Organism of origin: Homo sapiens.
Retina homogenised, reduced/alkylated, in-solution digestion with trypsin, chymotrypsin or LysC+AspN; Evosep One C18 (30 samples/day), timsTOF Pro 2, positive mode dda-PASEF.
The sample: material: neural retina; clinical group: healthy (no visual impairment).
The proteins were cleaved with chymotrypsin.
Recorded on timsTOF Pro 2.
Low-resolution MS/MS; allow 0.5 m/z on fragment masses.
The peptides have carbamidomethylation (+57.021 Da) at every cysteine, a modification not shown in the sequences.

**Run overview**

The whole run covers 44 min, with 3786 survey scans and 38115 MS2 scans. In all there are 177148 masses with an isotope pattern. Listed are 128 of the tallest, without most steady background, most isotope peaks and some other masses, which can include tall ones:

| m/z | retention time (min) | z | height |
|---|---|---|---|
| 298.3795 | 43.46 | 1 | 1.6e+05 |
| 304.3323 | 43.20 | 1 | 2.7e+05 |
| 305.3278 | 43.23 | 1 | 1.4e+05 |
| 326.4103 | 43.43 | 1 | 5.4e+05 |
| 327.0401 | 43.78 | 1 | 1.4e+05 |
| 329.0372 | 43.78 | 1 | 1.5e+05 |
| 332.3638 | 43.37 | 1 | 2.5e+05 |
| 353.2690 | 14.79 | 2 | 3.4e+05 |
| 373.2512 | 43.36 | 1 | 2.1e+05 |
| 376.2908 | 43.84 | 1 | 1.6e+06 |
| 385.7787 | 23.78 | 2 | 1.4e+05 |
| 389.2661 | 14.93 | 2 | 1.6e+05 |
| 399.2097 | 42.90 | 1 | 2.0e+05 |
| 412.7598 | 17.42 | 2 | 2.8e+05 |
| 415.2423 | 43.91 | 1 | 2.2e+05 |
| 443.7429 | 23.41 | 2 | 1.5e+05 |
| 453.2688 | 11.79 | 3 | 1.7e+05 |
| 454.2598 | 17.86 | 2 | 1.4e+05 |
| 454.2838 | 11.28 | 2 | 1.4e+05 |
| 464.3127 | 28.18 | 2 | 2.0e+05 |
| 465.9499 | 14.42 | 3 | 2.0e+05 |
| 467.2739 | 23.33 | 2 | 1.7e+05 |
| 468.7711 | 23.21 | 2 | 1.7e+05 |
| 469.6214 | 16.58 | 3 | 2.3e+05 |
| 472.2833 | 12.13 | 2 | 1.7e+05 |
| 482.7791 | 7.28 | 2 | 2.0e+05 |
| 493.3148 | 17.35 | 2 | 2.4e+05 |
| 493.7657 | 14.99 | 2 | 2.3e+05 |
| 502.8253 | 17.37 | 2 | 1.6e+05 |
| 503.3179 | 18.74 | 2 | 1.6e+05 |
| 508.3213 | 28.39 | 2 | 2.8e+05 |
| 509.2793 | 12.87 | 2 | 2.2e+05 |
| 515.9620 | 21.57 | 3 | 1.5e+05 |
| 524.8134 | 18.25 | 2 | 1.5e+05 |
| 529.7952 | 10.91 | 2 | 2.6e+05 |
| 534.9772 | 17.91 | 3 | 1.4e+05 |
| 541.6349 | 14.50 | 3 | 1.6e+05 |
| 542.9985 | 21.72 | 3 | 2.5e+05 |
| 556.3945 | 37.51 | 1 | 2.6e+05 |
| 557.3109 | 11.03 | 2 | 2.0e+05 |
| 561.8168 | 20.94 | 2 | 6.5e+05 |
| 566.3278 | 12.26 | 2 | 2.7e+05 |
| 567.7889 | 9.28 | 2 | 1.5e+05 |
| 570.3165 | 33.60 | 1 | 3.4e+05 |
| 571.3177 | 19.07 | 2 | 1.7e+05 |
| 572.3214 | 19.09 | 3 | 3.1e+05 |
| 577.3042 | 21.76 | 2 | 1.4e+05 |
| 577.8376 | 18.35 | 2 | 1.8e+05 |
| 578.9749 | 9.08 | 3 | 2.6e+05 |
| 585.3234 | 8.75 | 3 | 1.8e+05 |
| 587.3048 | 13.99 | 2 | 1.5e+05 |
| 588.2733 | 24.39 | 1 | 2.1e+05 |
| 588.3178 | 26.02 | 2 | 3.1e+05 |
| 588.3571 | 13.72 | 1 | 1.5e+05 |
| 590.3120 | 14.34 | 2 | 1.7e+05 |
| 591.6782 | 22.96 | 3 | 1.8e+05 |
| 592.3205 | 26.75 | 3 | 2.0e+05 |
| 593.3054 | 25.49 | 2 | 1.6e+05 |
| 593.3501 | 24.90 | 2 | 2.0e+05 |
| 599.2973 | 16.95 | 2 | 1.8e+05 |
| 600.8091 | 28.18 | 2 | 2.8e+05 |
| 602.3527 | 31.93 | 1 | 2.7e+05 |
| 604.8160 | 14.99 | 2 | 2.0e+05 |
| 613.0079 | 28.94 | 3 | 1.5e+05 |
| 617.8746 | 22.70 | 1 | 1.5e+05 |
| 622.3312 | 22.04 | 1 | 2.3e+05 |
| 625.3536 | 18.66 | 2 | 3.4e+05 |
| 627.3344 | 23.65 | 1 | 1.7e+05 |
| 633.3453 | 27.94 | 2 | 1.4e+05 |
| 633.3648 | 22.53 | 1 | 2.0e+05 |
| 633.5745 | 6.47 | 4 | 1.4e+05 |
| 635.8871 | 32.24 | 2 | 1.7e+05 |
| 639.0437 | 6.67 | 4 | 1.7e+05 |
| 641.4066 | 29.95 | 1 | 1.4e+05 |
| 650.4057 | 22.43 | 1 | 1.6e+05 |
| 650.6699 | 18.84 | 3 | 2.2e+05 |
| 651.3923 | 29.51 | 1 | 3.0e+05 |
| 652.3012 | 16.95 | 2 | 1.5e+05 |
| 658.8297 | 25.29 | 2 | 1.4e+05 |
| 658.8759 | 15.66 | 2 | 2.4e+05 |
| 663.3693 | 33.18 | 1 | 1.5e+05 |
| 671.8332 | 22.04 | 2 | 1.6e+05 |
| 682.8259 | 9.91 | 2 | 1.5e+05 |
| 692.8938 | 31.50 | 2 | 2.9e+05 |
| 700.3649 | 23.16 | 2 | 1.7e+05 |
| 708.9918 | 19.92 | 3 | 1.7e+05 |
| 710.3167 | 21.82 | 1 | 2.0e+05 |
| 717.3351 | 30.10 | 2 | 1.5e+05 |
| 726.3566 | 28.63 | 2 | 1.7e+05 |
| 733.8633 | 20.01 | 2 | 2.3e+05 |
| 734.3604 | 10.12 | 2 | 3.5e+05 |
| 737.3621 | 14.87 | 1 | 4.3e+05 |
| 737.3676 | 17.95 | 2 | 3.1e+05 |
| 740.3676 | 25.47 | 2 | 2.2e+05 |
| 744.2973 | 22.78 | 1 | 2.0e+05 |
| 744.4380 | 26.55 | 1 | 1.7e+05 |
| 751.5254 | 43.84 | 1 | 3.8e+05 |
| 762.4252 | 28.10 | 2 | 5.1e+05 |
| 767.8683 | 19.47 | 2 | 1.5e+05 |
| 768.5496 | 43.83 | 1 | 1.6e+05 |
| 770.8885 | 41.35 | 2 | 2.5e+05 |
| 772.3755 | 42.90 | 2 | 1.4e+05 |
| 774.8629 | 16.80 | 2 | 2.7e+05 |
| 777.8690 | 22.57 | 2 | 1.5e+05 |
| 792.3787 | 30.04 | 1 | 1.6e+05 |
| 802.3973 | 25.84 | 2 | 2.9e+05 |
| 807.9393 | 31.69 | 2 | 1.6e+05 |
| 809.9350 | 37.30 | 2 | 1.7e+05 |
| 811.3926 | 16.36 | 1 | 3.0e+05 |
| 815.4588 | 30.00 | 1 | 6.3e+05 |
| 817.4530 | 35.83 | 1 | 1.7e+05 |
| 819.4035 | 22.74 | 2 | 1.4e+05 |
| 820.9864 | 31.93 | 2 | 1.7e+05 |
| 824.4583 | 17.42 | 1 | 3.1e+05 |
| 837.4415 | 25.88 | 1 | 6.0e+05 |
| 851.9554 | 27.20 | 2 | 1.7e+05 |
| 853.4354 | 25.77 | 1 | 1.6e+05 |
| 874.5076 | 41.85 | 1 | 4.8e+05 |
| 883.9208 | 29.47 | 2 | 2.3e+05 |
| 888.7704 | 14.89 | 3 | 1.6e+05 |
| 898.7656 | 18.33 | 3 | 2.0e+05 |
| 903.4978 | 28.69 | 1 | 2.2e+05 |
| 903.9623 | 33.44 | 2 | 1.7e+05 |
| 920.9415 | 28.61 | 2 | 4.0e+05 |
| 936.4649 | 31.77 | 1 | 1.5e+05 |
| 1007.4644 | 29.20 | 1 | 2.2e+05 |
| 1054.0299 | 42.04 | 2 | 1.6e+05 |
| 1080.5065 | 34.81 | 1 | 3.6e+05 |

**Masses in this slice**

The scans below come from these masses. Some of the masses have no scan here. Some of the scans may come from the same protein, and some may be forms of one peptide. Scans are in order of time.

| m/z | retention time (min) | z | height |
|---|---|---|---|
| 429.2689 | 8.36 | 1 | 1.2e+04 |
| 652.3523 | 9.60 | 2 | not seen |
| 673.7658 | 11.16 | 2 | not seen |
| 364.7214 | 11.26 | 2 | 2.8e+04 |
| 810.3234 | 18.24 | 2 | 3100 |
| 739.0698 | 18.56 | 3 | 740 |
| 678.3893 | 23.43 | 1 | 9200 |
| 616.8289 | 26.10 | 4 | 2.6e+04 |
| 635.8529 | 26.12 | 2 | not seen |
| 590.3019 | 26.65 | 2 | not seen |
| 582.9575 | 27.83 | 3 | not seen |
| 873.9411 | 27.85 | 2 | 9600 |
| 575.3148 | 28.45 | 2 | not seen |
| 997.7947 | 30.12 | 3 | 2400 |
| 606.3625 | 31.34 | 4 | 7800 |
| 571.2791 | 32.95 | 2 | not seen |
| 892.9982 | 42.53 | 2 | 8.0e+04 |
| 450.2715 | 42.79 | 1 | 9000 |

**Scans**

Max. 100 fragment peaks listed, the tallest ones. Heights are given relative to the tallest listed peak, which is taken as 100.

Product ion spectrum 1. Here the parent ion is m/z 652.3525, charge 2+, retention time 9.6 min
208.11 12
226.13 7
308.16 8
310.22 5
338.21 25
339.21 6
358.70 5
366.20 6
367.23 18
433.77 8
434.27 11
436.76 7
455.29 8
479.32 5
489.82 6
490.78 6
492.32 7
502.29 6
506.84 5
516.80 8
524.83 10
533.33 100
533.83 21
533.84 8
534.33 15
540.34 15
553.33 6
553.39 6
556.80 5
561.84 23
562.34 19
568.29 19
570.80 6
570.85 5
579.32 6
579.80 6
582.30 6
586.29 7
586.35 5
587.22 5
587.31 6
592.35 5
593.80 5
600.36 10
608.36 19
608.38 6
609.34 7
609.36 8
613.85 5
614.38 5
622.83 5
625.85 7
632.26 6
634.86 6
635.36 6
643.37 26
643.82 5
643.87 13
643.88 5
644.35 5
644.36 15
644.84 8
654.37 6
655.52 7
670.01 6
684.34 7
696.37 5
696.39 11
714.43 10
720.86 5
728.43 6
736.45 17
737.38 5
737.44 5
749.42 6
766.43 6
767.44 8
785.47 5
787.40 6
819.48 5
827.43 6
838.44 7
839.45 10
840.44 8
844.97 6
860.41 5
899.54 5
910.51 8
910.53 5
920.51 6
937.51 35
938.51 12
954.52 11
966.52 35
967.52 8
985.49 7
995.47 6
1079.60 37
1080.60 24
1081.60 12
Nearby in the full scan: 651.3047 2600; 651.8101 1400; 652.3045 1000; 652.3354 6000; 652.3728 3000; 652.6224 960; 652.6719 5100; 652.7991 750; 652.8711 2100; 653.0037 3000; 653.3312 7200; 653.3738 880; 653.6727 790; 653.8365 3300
Ranked matches: {"SHIETKAAVKGY": "99%"}
Fragment assignments:
- y3, 367.23
- y6, 608.36
- y7, 736.45
- y9, 966.52
- y10, 1079.60
- b3, 338.21
- b5, 568.29
- b6, 696.39
- b7, 767.44
- b8, 838.44
- b9, 937.51
- b10++, 533.33
- b11++, 561.84
- y8-H2O, 819.48
- b2-NH3, 208.11
- b7-H2O, 749.42
- b9-NH3, 920.51
- a3, 310.22
- a5 or y10++, 540.34
- precursor-H2O++, 643.37
- y7 13C, 737.38
- b9 13C, 938.51
- y9 13C, 967.52
- y10 13C, 1080.60

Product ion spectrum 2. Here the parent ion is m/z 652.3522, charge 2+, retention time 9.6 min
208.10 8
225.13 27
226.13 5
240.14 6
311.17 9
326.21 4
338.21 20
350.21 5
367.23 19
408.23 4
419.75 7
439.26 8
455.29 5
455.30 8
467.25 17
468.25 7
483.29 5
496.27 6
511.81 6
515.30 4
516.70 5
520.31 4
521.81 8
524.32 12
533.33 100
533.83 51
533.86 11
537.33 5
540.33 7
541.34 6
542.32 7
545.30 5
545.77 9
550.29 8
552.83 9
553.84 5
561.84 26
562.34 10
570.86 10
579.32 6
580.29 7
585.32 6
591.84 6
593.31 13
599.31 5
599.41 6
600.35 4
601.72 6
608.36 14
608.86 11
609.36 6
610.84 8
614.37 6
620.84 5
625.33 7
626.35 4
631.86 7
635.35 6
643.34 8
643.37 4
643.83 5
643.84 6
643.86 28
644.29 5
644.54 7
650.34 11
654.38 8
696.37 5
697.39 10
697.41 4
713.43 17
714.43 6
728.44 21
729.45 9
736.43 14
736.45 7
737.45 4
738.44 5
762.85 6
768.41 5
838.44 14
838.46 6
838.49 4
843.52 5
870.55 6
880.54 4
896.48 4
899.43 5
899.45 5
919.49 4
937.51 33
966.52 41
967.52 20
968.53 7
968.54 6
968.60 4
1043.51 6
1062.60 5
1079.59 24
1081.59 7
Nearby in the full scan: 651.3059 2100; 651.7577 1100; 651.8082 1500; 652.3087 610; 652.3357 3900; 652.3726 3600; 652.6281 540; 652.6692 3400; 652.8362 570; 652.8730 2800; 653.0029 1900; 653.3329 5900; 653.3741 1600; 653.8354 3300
Same precursor as scan 1 and at about the same time. Recurring here: that scan's b9, b10++, b11++, y3, y6, y7, y9 and y10.
Ranked matches: {"SHIETKAAVKGY": "99%"}
Fragment assignments:
- y3, 367.23
- y5, 537.33
- y6, 608.36
- y7, 736.43
- y9, 966.52
- y10, 1079.59
- y11++, 608.86
- b2, 225.13
- b3, 338.21
- b4, 467.25
- b6, 696.37
- b8, 838.44
- b9, 937.51
- b10++, 533.33
- b11++, 561.84
- y3-NH3, 350.21
- y5-NH3, 520.31
- y10-NH3, 1062.60
- b5-H2O, 550.29
- b9-H2O, 919.49
- a4, 439.26
- b4 13C, 468.25
- y9 13C, 967.52

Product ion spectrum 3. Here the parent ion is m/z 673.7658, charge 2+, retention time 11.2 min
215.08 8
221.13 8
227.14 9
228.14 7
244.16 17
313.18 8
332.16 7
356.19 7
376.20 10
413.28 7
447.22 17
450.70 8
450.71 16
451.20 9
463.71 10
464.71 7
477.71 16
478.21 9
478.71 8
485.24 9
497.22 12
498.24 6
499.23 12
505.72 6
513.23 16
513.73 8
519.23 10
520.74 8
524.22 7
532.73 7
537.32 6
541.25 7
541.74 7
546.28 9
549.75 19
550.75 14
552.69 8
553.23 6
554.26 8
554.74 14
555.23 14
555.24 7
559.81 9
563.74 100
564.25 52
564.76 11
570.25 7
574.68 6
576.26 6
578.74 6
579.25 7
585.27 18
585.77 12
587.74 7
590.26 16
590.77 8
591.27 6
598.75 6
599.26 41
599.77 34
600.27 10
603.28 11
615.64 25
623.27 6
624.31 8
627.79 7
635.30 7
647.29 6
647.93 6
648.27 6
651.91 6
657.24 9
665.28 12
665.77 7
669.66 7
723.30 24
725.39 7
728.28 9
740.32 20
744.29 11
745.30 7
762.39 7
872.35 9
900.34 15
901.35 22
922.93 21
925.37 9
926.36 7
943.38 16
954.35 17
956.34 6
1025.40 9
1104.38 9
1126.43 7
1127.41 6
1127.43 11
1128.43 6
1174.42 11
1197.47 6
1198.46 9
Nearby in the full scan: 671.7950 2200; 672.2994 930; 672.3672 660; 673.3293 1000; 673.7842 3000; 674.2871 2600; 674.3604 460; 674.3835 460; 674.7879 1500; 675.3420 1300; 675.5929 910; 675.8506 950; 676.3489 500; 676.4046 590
Ranked matches: {"TAACAQHCPEAM": "99%"}
Fragment assignments:
- y2, 221.13
- y4, 447.22
- y6, 744.29
- y7, 872.35
- y8, 943.38
- y10, 1174.42
- y10++, 587.74
- y11++, 623.27
- b3, 244.16
- b6, 603.28
- b7, 740.32
- b8, 900.34
- b8++, 450.71
- b9++, 499.23
- b10, 1126.43
- b10++, 563.74
- b11, 1197.47
- b11++, 599.26
- y3-H2O, 332.16
- y8-H2O, 925.37
- b6-H2O, 585.27
- b7-NH3, 723.30
- a4, 376.20
- b10 13C, 1127.41

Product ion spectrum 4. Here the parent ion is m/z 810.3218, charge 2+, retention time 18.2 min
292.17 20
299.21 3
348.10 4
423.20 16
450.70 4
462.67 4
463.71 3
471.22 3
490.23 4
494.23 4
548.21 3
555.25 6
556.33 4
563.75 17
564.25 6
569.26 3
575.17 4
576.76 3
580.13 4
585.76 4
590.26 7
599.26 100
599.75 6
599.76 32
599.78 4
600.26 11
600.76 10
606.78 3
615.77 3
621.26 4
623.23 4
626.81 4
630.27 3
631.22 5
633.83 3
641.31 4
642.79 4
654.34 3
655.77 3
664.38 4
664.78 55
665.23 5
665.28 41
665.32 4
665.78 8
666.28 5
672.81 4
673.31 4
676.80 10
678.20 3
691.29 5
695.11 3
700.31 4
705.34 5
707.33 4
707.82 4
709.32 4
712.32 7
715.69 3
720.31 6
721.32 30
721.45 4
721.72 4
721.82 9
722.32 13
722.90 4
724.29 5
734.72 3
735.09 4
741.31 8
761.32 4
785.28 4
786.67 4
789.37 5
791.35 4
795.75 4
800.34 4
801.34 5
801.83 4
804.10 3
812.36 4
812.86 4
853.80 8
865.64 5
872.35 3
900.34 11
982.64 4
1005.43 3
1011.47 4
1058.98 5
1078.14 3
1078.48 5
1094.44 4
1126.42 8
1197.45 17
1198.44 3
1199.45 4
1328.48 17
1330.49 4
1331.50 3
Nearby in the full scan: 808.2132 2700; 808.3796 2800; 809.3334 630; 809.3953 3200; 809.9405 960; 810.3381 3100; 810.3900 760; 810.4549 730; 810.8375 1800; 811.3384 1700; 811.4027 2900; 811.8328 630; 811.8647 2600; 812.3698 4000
Relative to scan 3, this peptide measures about 273.11 Da heavier. The peaks in common include scan 3's b8, b10, b10++, b11 and b11++. Shifted by that mass: that scan's y2 to 494.23 (y4 here), y4 to 720.31 (y6 here).
Ranked matches: {"TAACAQHCPEAMIC": "99%"}
Fragment assignments:
- y2, 292.17
- y3, 423.20
- y4, 494.23
- y5, 623.23
- y6, 720.31
- b8, 900.34
- b10, 1126.42
- b10++, 563.75
- b11, 1197.45
- b11++, 599.26
- b12, 1328.48
- b12++, 664.78
- b13++, 721.32
- y10-NH3, 1199.45
- a8, 872.35

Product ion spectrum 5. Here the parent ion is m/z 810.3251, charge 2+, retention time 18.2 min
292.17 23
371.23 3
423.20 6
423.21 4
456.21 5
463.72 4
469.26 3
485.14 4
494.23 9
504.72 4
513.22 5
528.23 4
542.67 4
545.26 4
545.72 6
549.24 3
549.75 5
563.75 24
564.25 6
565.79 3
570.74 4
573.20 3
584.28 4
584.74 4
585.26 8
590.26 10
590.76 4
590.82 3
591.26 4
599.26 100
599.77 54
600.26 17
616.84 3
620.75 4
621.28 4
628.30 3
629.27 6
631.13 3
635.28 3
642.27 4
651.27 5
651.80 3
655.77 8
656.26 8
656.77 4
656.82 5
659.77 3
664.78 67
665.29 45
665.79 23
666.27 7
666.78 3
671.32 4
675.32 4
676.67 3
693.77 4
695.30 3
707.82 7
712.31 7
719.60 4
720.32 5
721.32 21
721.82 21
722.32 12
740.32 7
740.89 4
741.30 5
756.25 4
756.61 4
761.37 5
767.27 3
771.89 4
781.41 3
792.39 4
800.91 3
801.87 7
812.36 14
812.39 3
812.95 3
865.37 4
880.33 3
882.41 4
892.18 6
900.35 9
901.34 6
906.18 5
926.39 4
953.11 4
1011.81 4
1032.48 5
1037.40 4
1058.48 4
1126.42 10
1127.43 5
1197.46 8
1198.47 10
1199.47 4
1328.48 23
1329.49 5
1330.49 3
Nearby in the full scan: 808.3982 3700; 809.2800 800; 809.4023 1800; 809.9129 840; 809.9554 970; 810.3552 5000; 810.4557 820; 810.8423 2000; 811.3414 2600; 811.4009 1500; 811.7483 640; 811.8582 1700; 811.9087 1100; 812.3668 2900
The same precursor as scan 4 and at about the same time. The peaks in common include that scan's b11++, b12, b12++, b13++, y2, y3, y4 and y6.
Ranked matches: {"TAACAQHCPEAMIC": "99%"}
Fragment assignments:
- y2, 292.17
- y3, 423.20
- y4, 494.23
- y6, 720.32
- y7, 880.33
- b7, 740.32
- b8, 900.35
- b10, 1126.42
- b10++, 563.75
- b11, 1197.46
- b11++, 599.26
- b12, 1328.48
- b12++, 664.78
- b13++, 721.32
- y10-H2O, 1198.47
- b6-H2O, 585.26
- b8-H2O, 882.41
- b11-H2O++, 590.26
- b12 13C, 1329.49

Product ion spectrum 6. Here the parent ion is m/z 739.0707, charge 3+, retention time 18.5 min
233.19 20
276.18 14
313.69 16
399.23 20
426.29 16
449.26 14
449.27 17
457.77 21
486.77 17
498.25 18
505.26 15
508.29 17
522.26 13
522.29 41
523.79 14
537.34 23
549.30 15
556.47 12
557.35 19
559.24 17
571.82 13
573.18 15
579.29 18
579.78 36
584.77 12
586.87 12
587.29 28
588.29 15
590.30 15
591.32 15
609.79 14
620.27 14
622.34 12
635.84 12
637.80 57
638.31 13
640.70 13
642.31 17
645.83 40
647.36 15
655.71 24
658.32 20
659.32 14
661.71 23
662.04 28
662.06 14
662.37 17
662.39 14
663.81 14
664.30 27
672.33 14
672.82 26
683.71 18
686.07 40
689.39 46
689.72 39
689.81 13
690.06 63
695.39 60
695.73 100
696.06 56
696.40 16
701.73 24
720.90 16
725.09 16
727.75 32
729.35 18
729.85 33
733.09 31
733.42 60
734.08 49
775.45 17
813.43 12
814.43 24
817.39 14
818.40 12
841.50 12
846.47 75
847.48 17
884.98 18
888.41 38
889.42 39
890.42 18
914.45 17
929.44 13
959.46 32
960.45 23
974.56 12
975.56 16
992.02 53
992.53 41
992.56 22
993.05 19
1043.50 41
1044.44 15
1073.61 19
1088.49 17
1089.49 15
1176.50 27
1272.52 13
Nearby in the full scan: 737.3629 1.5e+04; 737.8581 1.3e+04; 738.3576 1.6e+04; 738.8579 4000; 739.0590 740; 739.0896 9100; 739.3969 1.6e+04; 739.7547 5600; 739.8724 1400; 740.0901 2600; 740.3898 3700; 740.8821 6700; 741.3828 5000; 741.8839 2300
Ranked matches: {"TGRIQEAGTEVVKAKAGAGSATL": "99%"}
Fragment assignments:
- y2, 233.19
- y8, 647.36
- y9, 775.45
- y10, 846.47
- y11, 974.56
- y12, 1073.61
- y12++, 537.34
- y13++, 586.87
- b8, 813.43
- b9, 914.45
- b10, 1043.50
- b10++, 522.29
- b11++, 571.82
- b14++, 720.90
- b21++, 992.02
- b22+++, 695.73
- precursor-H2O+++, 733.42
- y10 13C, 847.48
- b10 13C, 1044.44

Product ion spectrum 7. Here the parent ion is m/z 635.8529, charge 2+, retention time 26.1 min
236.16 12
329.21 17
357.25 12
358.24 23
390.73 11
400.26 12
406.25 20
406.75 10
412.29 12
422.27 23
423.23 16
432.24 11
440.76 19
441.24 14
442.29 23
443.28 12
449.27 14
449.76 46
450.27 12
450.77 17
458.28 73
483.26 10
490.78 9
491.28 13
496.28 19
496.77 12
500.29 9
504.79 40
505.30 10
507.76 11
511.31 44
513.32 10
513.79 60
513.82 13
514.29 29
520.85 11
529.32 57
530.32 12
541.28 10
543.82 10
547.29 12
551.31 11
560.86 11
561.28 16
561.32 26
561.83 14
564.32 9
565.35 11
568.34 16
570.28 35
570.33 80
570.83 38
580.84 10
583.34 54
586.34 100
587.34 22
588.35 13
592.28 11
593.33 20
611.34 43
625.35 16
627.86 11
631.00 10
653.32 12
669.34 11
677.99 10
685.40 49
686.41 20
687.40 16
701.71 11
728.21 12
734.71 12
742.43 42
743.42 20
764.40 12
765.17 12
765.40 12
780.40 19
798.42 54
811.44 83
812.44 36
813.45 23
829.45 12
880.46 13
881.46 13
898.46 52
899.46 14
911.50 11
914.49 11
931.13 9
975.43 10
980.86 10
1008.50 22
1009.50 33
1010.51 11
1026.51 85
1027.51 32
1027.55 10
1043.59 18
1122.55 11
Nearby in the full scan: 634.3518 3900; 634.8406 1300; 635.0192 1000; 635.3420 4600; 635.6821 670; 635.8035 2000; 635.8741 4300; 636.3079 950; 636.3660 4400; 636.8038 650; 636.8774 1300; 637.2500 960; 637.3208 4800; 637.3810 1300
Ranked matches: {"DLKTAGPQSQLL": "99%"}
Fragment assignments:
- y5, 588.35
- y6, 685.40
- y7, 742.43
- y8, 813.45
- y9, 914.49
- b3, 357.25
- b4, 458.28
- b5, 529.32
- b6, 586.34
- b8, 811.44
- b9, 898.46
- b9++, 449.76
- b10, 1026.51
- b10++, 513.79
- y4-H2O, 442.29
- b4-NH3, 441.24
- b5-H2O, 511.31
- b6-H2O, 568.34
- b9-H2O, 880.46
- b9-NH3, 881.46
- b10-H2O, 1008.50
- b10-NH3, 1009.50
- b11-NH3, 1122.55
- a3, 329.21
- b11++ or y5-H2O, 570.33
- b5 13C, 530.32
- b6 13C, 587.34
- y6 13C, 686.41
- y7 13C, 743.42
- b8 13C, 812.44
- b9 13C, 899.46
- b10-NH3 13C, 1010.51
- b10 13C, 1027.51

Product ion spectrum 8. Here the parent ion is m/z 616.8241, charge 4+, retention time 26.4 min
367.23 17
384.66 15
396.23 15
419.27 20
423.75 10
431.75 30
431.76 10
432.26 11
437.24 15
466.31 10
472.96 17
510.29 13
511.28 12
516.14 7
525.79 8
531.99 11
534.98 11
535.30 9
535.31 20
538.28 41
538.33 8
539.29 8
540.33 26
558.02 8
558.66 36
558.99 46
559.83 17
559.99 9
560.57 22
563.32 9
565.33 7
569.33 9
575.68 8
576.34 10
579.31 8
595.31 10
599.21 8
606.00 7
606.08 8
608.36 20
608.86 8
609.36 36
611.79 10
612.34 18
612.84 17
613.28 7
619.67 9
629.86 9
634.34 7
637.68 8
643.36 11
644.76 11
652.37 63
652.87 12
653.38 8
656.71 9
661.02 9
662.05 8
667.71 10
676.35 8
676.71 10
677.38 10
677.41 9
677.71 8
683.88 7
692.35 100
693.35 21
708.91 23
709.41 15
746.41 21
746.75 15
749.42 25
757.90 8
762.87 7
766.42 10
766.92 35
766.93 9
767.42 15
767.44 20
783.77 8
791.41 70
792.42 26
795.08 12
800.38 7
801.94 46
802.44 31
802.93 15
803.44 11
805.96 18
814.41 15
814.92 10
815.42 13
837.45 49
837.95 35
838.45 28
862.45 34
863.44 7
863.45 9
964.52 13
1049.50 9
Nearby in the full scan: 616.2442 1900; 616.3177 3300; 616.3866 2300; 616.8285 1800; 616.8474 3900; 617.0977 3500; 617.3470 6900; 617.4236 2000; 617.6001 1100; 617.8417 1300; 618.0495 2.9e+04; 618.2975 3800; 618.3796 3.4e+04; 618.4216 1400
Relative to scan 2, this peptide measures about 1160.58 Da heavier. Shared peaks include scan 2's y3, y6 and y11++.
Ranked matches: {"DIAHTPGVAADLSHIETKAAVKGY": "99%"}
Fragment assignments:
- y3, 367.23
- y4, 466.31
- y6, 608.36
- y8, 837.45
- y11++, 608.86
- y12++, 652.37
- y13++, 708.91
- y14++, 766.42
- y15++, 801.94
- y16+++, 558.99
- b4, 437.24
- b5, 538.28
- b7, 692.35
- b8, 791.41
- b8++, 396.23
- b9, 862.45
- b9++, 431.75
- b16++, 814.41
- b8 13C, 792.42
- b9 13C, 863.44

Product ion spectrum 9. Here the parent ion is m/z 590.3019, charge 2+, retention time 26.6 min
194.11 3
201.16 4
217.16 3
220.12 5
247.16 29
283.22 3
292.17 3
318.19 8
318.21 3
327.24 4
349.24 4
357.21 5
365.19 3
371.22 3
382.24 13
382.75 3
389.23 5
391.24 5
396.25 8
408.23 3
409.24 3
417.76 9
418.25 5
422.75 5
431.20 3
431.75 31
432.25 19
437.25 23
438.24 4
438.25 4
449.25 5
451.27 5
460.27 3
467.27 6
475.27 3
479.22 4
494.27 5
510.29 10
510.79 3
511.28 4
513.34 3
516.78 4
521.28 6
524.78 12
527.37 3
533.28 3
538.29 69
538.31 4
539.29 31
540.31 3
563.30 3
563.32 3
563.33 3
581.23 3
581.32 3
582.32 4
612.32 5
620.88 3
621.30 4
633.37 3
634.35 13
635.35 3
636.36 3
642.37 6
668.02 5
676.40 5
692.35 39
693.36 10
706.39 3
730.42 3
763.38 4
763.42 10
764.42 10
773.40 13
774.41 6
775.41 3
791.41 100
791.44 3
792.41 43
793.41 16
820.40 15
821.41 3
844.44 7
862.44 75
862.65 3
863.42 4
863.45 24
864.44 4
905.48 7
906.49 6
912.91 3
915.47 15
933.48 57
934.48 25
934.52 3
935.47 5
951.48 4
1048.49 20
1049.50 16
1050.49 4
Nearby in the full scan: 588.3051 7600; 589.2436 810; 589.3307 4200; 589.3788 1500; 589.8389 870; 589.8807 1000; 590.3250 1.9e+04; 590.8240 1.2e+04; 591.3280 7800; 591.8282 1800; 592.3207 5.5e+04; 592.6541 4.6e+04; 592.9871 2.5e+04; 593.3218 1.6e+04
Compared with scan 8, the neutral mass is about 1284.68 Da lighter. Shared peaks include scan 8's b4, b5, b7, b8, b8++ and b9.
Ranked matches: {"DIAHTPGVAADL": "99%"}
Fragment assignments:
- y2, 247.16
- y3, 318.19
- y4, 389.23
- y7, 642.37
- y10, 951.48
- b4, 437.25
- b5, 538.29
- b6, 635.35
- b7, 692.35
- b8, 791.41
- b8++, 396.25
- b9, 862.44
- b10, 933.48
- b11, 1048.49
- b11++, 524.78
- y4-H2O, 371.22
- y6-H2O, 527.37
- b8-H2O, 773.40
- b9-H2O, 844.44
- b10-H2O, 915.47
- a2, 201.16
- a5, 510.29
- a8, 763.42
- b9++ or y9-H2O++, 431.75
- b4 13C, 438.24
- b7 13C, 693.36
- b8-H2O 13C, 774.41
- b10 13C, 934.48
- b11 13C, 1049.50

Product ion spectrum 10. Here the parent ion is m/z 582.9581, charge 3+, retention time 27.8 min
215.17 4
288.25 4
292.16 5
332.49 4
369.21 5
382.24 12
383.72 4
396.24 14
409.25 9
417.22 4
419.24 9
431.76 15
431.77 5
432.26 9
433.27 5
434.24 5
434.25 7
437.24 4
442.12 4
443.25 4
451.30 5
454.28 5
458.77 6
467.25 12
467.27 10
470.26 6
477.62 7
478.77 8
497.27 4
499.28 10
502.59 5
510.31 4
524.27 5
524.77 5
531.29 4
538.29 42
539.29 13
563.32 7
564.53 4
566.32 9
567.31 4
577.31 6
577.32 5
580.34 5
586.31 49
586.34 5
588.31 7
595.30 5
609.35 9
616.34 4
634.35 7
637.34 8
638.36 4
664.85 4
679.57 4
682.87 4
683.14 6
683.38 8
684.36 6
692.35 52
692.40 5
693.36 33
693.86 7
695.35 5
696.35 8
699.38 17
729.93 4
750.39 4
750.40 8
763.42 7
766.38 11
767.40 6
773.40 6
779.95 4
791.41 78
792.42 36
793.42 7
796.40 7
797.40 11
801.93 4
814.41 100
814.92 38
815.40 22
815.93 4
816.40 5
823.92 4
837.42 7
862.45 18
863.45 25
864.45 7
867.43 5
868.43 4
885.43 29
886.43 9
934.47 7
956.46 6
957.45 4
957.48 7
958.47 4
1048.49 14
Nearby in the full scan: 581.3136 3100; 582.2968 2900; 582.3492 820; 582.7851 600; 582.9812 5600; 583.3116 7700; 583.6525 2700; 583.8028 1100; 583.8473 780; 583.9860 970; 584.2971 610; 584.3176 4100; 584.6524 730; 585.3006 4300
Compared with scan 9, this peptide measures about 567.26 Da heavier. Recurring here: scan 9's b4, b5, b7, b8, b8++, b9, b11 and b11++. Moved by the same mass: scan 9's y2 to 814.41 (y7 here), y3 to 885.43 (y8 here), y4 to 956.46 (y9 here).
Ranked matches: {"DIAHTPGVAADLSHIET": "99%"}
Fragment assignments:
- y4, 499.28
- y5, 586.31
- y6, 699.38
- y7, 814.41
- y8, 885.43
- y8++, 443.25
- y9, 956.46
- y9++, 478.77
- b4, 437.24
- b5, 538.29
- b7, 692.35
- b8, 791.41
- b8++, 396.24
- b9, 862.45
- b9++, 431.76
- b10++, 467.25
- b11, 1048.49
- b11++, 524.77
- y7-H2O, 796.40
- y7-NH3, 797.40
- b4-H2O, 419.24
- a4, 409.25
- b5 13C, 539.29
- b8 13C, 792.42
- y8 13C, 886.43
- y9 13C, 957.45

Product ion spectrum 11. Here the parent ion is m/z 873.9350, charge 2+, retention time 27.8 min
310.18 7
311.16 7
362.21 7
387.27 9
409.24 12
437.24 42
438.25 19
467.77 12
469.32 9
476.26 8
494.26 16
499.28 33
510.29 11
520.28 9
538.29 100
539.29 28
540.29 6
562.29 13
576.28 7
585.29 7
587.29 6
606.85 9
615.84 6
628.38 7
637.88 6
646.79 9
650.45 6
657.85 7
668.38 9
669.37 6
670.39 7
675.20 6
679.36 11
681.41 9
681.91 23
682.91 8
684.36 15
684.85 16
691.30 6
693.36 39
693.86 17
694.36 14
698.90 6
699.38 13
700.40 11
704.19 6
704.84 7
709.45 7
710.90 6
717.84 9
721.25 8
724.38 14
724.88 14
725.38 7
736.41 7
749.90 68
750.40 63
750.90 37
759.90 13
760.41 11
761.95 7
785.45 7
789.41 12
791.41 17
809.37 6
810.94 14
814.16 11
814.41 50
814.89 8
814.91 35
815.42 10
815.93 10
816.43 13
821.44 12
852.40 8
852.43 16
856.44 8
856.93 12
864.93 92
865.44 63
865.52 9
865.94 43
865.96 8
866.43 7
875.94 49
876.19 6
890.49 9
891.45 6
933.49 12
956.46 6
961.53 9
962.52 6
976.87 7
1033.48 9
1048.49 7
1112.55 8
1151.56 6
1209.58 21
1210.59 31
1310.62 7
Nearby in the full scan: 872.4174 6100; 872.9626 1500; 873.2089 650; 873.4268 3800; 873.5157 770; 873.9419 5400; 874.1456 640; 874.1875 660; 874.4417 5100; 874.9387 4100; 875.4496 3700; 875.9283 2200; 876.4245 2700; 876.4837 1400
The same neutral mass as scan 10, in a different charge state and at about the same time. Shared peaks include scan 10's b4, b5, b8, b11, y4, y6, y7 and y9.
Ranked matches: {"DIAHTPGVAADLSHIET": "99%"}
Fragment assignments:
- y3, 362.21
- y4, 499.28
- y6, 699.38
- y7, 814.41
- y9, 956.46
- y11, 1112.55
- y12, 1209.58
- y13, 1310.62
- y14++, 724.38
- y15++, 759.90
- y16++, 816.43
- b4, 437.24
- b5, 538.29
- b8, 791.41
- b10, 933.49
- b11, 1048.49
- b14++, 693.36
- b15++, 749.90
- y6-H2O, 681.41
- b5-H2O, 520.28
- a4, 409.24
- a5, 510.29
- precursor-H2O++, 864.93
- b5 13C, 539.29

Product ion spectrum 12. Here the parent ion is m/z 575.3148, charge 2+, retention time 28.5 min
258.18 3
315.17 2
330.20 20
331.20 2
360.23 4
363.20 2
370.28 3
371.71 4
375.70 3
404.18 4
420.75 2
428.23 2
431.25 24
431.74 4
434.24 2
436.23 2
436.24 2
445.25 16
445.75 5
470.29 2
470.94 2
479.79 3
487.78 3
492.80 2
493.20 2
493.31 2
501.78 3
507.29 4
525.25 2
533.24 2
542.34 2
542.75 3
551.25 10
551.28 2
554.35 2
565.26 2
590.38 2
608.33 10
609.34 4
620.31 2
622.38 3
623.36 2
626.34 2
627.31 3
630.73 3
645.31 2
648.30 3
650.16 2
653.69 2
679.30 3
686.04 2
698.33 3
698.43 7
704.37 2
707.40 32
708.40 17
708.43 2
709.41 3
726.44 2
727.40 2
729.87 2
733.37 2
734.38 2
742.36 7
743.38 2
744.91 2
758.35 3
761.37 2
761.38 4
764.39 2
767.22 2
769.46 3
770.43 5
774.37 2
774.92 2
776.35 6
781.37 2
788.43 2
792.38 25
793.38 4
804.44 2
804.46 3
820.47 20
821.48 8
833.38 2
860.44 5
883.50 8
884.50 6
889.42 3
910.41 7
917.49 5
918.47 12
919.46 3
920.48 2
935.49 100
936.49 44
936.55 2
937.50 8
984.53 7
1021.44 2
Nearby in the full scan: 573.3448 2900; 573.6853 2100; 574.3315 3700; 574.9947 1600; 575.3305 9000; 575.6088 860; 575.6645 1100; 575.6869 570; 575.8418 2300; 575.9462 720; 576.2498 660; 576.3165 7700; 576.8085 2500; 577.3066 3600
Ranked matches: {"TLDIVRANTF": "99%"}
Fragment assignments:
- y5, 608.33
- y6, 707.40
- y7, 820.47
- y8, 935.49
- b3, 330.20
- b5, 542.34
- b6, 698.43
- b7, 769.46
- b8, 883.50
- b9, 984.53
- y3-H2O, 363.20
- y4-H2O, 434.24
- y8-H2O, 917.49
- y8-NH3, 918.47
- y5 13C, 609.34
- y6 13C, 708.40
- y7 13C, 821.48
- b8 13C, 884.50
- y8-NH3 13C, 919.46
- y8 13C, 936.49

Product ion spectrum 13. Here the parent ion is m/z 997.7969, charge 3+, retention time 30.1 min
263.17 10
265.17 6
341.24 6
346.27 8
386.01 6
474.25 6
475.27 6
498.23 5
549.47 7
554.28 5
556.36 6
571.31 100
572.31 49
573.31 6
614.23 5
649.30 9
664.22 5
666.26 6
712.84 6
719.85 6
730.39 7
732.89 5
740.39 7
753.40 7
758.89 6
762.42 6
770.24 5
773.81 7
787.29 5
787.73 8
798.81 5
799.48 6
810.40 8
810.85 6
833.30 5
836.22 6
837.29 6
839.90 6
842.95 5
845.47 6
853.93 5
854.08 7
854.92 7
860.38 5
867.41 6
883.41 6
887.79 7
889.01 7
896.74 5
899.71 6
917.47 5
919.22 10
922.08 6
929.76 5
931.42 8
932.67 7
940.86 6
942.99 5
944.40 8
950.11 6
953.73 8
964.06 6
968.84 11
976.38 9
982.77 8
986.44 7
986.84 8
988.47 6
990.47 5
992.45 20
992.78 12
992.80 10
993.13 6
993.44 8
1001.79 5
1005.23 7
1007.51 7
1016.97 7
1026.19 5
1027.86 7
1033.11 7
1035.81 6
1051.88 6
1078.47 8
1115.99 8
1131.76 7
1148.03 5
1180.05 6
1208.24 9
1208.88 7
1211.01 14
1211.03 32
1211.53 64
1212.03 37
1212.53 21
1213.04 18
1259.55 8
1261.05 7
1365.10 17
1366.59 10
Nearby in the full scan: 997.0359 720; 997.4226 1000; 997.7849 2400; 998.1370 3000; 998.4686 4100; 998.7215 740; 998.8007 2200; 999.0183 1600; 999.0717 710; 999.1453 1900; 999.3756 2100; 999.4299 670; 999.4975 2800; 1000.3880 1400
Ranked matches: {"AGIVVDKPPSTM(+15.99)QFEDDDHGPPAPPNPF": "90%"}
Fragment assignments:
- y2, 263.17
- y4, 474.25
- y5, 571.31
- y17++, 964.06
- b4, 341.24
- b20++, 1078.47
- b23++, 1211.53
- b26++, 1365.10
- y25-H2O++, 1366.59
- y5 13C, 572.31

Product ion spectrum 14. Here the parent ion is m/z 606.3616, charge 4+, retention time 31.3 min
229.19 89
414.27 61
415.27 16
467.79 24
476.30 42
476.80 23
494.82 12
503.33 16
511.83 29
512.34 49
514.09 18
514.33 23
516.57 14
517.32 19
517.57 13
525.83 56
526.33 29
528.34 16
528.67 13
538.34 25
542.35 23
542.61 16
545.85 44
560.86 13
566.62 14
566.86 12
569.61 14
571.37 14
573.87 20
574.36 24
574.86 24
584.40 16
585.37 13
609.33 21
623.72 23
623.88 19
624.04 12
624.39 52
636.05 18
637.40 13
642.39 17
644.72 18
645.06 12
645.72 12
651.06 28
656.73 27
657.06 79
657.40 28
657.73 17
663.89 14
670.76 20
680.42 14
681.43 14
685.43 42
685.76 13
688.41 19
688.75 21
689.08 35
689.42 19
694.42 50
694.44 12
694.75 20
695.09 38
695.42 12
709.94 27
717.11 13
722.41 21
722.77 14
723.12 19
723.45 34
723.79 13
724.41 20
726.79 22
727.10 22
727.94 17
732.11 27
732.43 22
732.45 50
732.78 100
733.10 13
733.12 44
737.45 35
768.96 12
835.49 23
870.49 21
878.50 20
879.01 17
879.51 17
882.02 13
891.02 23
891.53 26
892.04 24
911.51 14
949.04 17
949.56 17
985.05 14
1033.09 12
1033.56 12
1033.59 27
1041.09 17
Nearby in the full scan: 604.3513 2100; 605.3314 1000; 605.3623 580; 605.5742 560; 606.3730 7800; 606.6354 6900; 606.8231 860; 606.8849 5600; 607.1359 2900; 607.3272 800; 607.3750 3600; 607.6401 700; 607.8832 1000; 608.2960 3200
Ranked matches: {"KGLDPARVNVPVIGGHAGKTIIPL": "99%"}
Fragment assignments:
- y2, 229.19
- y9, 949.56
- b4, 414.27
- b9++, 476.30
- b10++, 525.83
- b12++, 623.88
- b13++, 680.42
- b15++, 737.45
- b20+++, 657.06
- b21++, 1041.09
- b21+++, 694.42
- b22+++, 732.45
- b4 13C, 415.27

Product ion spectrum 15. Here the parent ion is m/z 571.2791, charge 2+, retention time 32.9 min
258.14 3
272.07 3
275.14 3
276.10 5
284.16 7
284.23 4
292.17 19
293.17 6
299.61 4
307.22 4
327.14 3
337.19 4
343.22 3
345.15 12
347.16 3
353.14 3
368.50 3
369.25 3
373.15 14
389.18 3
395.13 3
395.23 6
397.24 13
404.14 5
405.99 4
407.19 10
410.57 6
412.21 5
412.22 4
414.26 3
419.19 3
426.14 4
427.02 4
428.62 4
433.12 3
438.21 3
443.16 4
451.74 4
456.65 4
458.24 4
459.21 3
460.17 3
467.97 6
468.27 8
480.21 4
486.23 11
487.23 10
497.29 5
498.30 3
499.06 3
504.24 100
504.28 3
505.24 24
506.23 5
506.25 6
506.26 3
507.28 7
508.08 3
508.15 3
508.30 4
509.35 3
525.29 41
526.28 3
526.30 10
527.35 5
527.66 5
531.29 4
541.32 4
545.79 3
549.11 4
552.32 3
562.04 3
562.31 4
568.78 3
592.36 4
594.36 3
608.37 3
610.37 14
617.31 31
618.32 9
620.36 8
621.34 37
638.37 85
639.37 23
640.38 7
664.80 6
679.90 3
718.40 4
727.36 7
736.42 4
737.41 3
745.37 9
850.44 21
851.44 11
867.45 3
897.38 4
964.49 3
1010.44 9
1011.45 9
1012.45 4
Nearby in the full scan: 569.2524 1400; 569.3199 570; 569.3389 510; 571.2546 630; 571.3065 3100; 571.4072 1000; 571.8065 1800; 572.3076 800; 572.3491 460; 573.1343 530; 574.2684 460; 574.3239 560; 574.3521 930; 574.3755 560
Ranked matches: {"LGPEQLPDCL": "99%"}
Fragment assignments:
- y2, 292.17
- y3, 407.19
- y4, 504.24
- y5, 617.31
- y6, 745.37
- b4, 397.24
- b5, 525.29
- b6, 638.37
- b8, 850.44
- b9, 1010.44
- y3-H2O, 389.18
- y4-H2O, 486.23
- y6-H2O, 727.36
- b5-H2O, 507.28
- b6-H2O, 620.36
- b6-NH3, 621.34
- b7-NH3, 718.40
- a4, 369.25
- a6, 610.37
- b5 13C, 526.28
- y5 13C, 618.32
- b6 13C, 639.37
- b8 13C, 851.44

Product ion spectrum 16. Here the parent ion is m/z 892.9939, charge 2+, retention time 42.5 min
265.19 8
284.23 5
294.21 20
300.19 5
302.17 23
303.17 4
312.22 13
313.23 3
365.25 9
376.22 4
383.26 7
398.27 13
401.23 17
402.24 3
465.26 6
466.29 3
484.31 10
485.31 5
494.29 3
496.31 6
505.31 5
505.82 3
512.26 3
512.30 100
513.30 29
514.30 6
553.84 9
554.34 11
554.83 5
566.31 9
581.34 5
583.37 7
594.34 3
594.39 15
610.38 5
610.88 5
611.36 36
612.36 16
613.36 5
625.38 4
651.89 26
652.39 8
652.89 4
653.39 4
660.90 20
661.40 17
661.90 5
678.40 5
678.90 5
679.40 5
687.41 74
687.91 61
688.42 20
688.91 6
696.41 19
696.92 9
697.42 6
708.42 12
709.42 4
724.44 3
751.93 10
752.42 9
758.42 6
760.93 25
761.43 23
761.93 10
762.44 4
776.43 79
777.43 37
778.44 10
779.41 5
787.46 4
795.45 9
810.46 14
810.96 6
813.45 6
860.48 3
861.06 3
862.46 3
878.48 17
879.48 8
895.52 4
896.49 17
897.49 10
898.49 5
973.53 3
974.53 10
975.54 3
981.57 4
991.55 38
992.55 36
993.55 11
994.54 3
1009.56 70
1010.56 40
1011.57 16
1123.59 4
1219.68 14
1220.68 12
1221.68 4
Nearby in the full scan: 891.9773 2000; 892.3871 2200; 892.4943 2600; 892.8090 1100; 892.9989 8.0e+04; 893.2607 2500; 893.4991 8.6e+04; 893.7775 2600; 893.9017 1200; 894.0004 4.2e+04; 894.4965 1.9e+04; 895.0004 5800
Ranked matches: {"VIANPVNSTIPITAEVF": "99%"}
Fragment assignments:
- y2, 265.19
- y4, 465.26
- y5, 566.31
- y7, 776.43
- b3, 284.23
- b4, 398.27
- b6, 594.39
- b7, 708.42
- b8, 795.45
- b9, 896.49
- b10, 1009.56
- b12, 1219.68
- y3-H2O, 376.22
- y6-H2O, 661.40
- y7-H2O, 758.42
- b9-H2O, 878.48
- b10-H2O, 991.55
- b7 13C, 709.42
- y7 13C, 777.43
- b9 13C, 897.49
- b10 13C, 1010.56
- b12 13C, 1220.68

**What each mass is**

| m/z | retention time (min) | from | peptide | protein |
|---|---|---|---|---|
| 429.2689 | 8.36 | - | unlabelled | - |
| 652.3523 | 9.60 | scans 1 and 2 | SHIETKAAVKGY | MDH2 |
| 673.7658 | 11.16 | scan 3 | TAACAQHCPEAM | MDH2 |
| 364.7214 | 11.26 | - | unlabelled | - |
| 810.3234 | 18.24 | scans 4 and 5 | TAACAQHCPEAMIC | MDH2 |
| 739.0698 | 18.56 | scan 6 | TGRIQEAGTEVVKAKAGAGSATL | MDH2 |
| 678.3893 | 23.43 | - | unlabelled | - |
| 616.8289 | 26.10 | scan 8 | DIAHTPGVAADLSHIETKAAVKGY | MDH2 |
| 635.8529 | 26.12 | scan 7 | DLKTAGPQSQLL | ADD3 |
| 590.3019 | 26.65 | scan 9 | DIAHTPGVAADL | MDH2 |
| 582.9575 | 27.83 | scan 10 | DIAHTPGVAADLSHIET | MDH2 |
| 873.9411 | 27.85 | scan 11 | DIAHTPGVAADLSHIET | MDH2 |
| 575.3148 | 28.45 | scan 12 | TLDIVRANTF | MDH2 |
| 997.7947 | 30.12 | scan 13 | AGIVVDKPPSTM(+15.99)QFEDDDHGPPAPPNPF | ADD3 |
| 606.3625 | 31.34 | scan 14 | KGLDPARVNVPVIGGHAGKTIIPL | MDH2 |
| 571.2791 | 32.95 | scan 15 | LGPEQLPDCL | MDH2 |
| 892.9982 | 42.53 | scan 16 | VIANPVNSTIPITAEVF | MDH2 |
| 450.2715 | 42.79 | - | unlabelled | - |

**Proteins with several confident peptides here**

- Scans 1, 2, 3, 4, 5, 6, 8, 9, 10, 11, 12, 14, 15 and 16: 11 peptides of Malate dehydrogenase, mitochondrial (MDH2, P40926). These scans cover residues 57-90, 125-155, 171-180, 185-208 and 227-249 of its 338 residues.
- Scans 7 and 13: 2 peptides of Gamma-adducin (ADD3, Q9UEY8). These scans cover residues 515-554 of its 706 residues.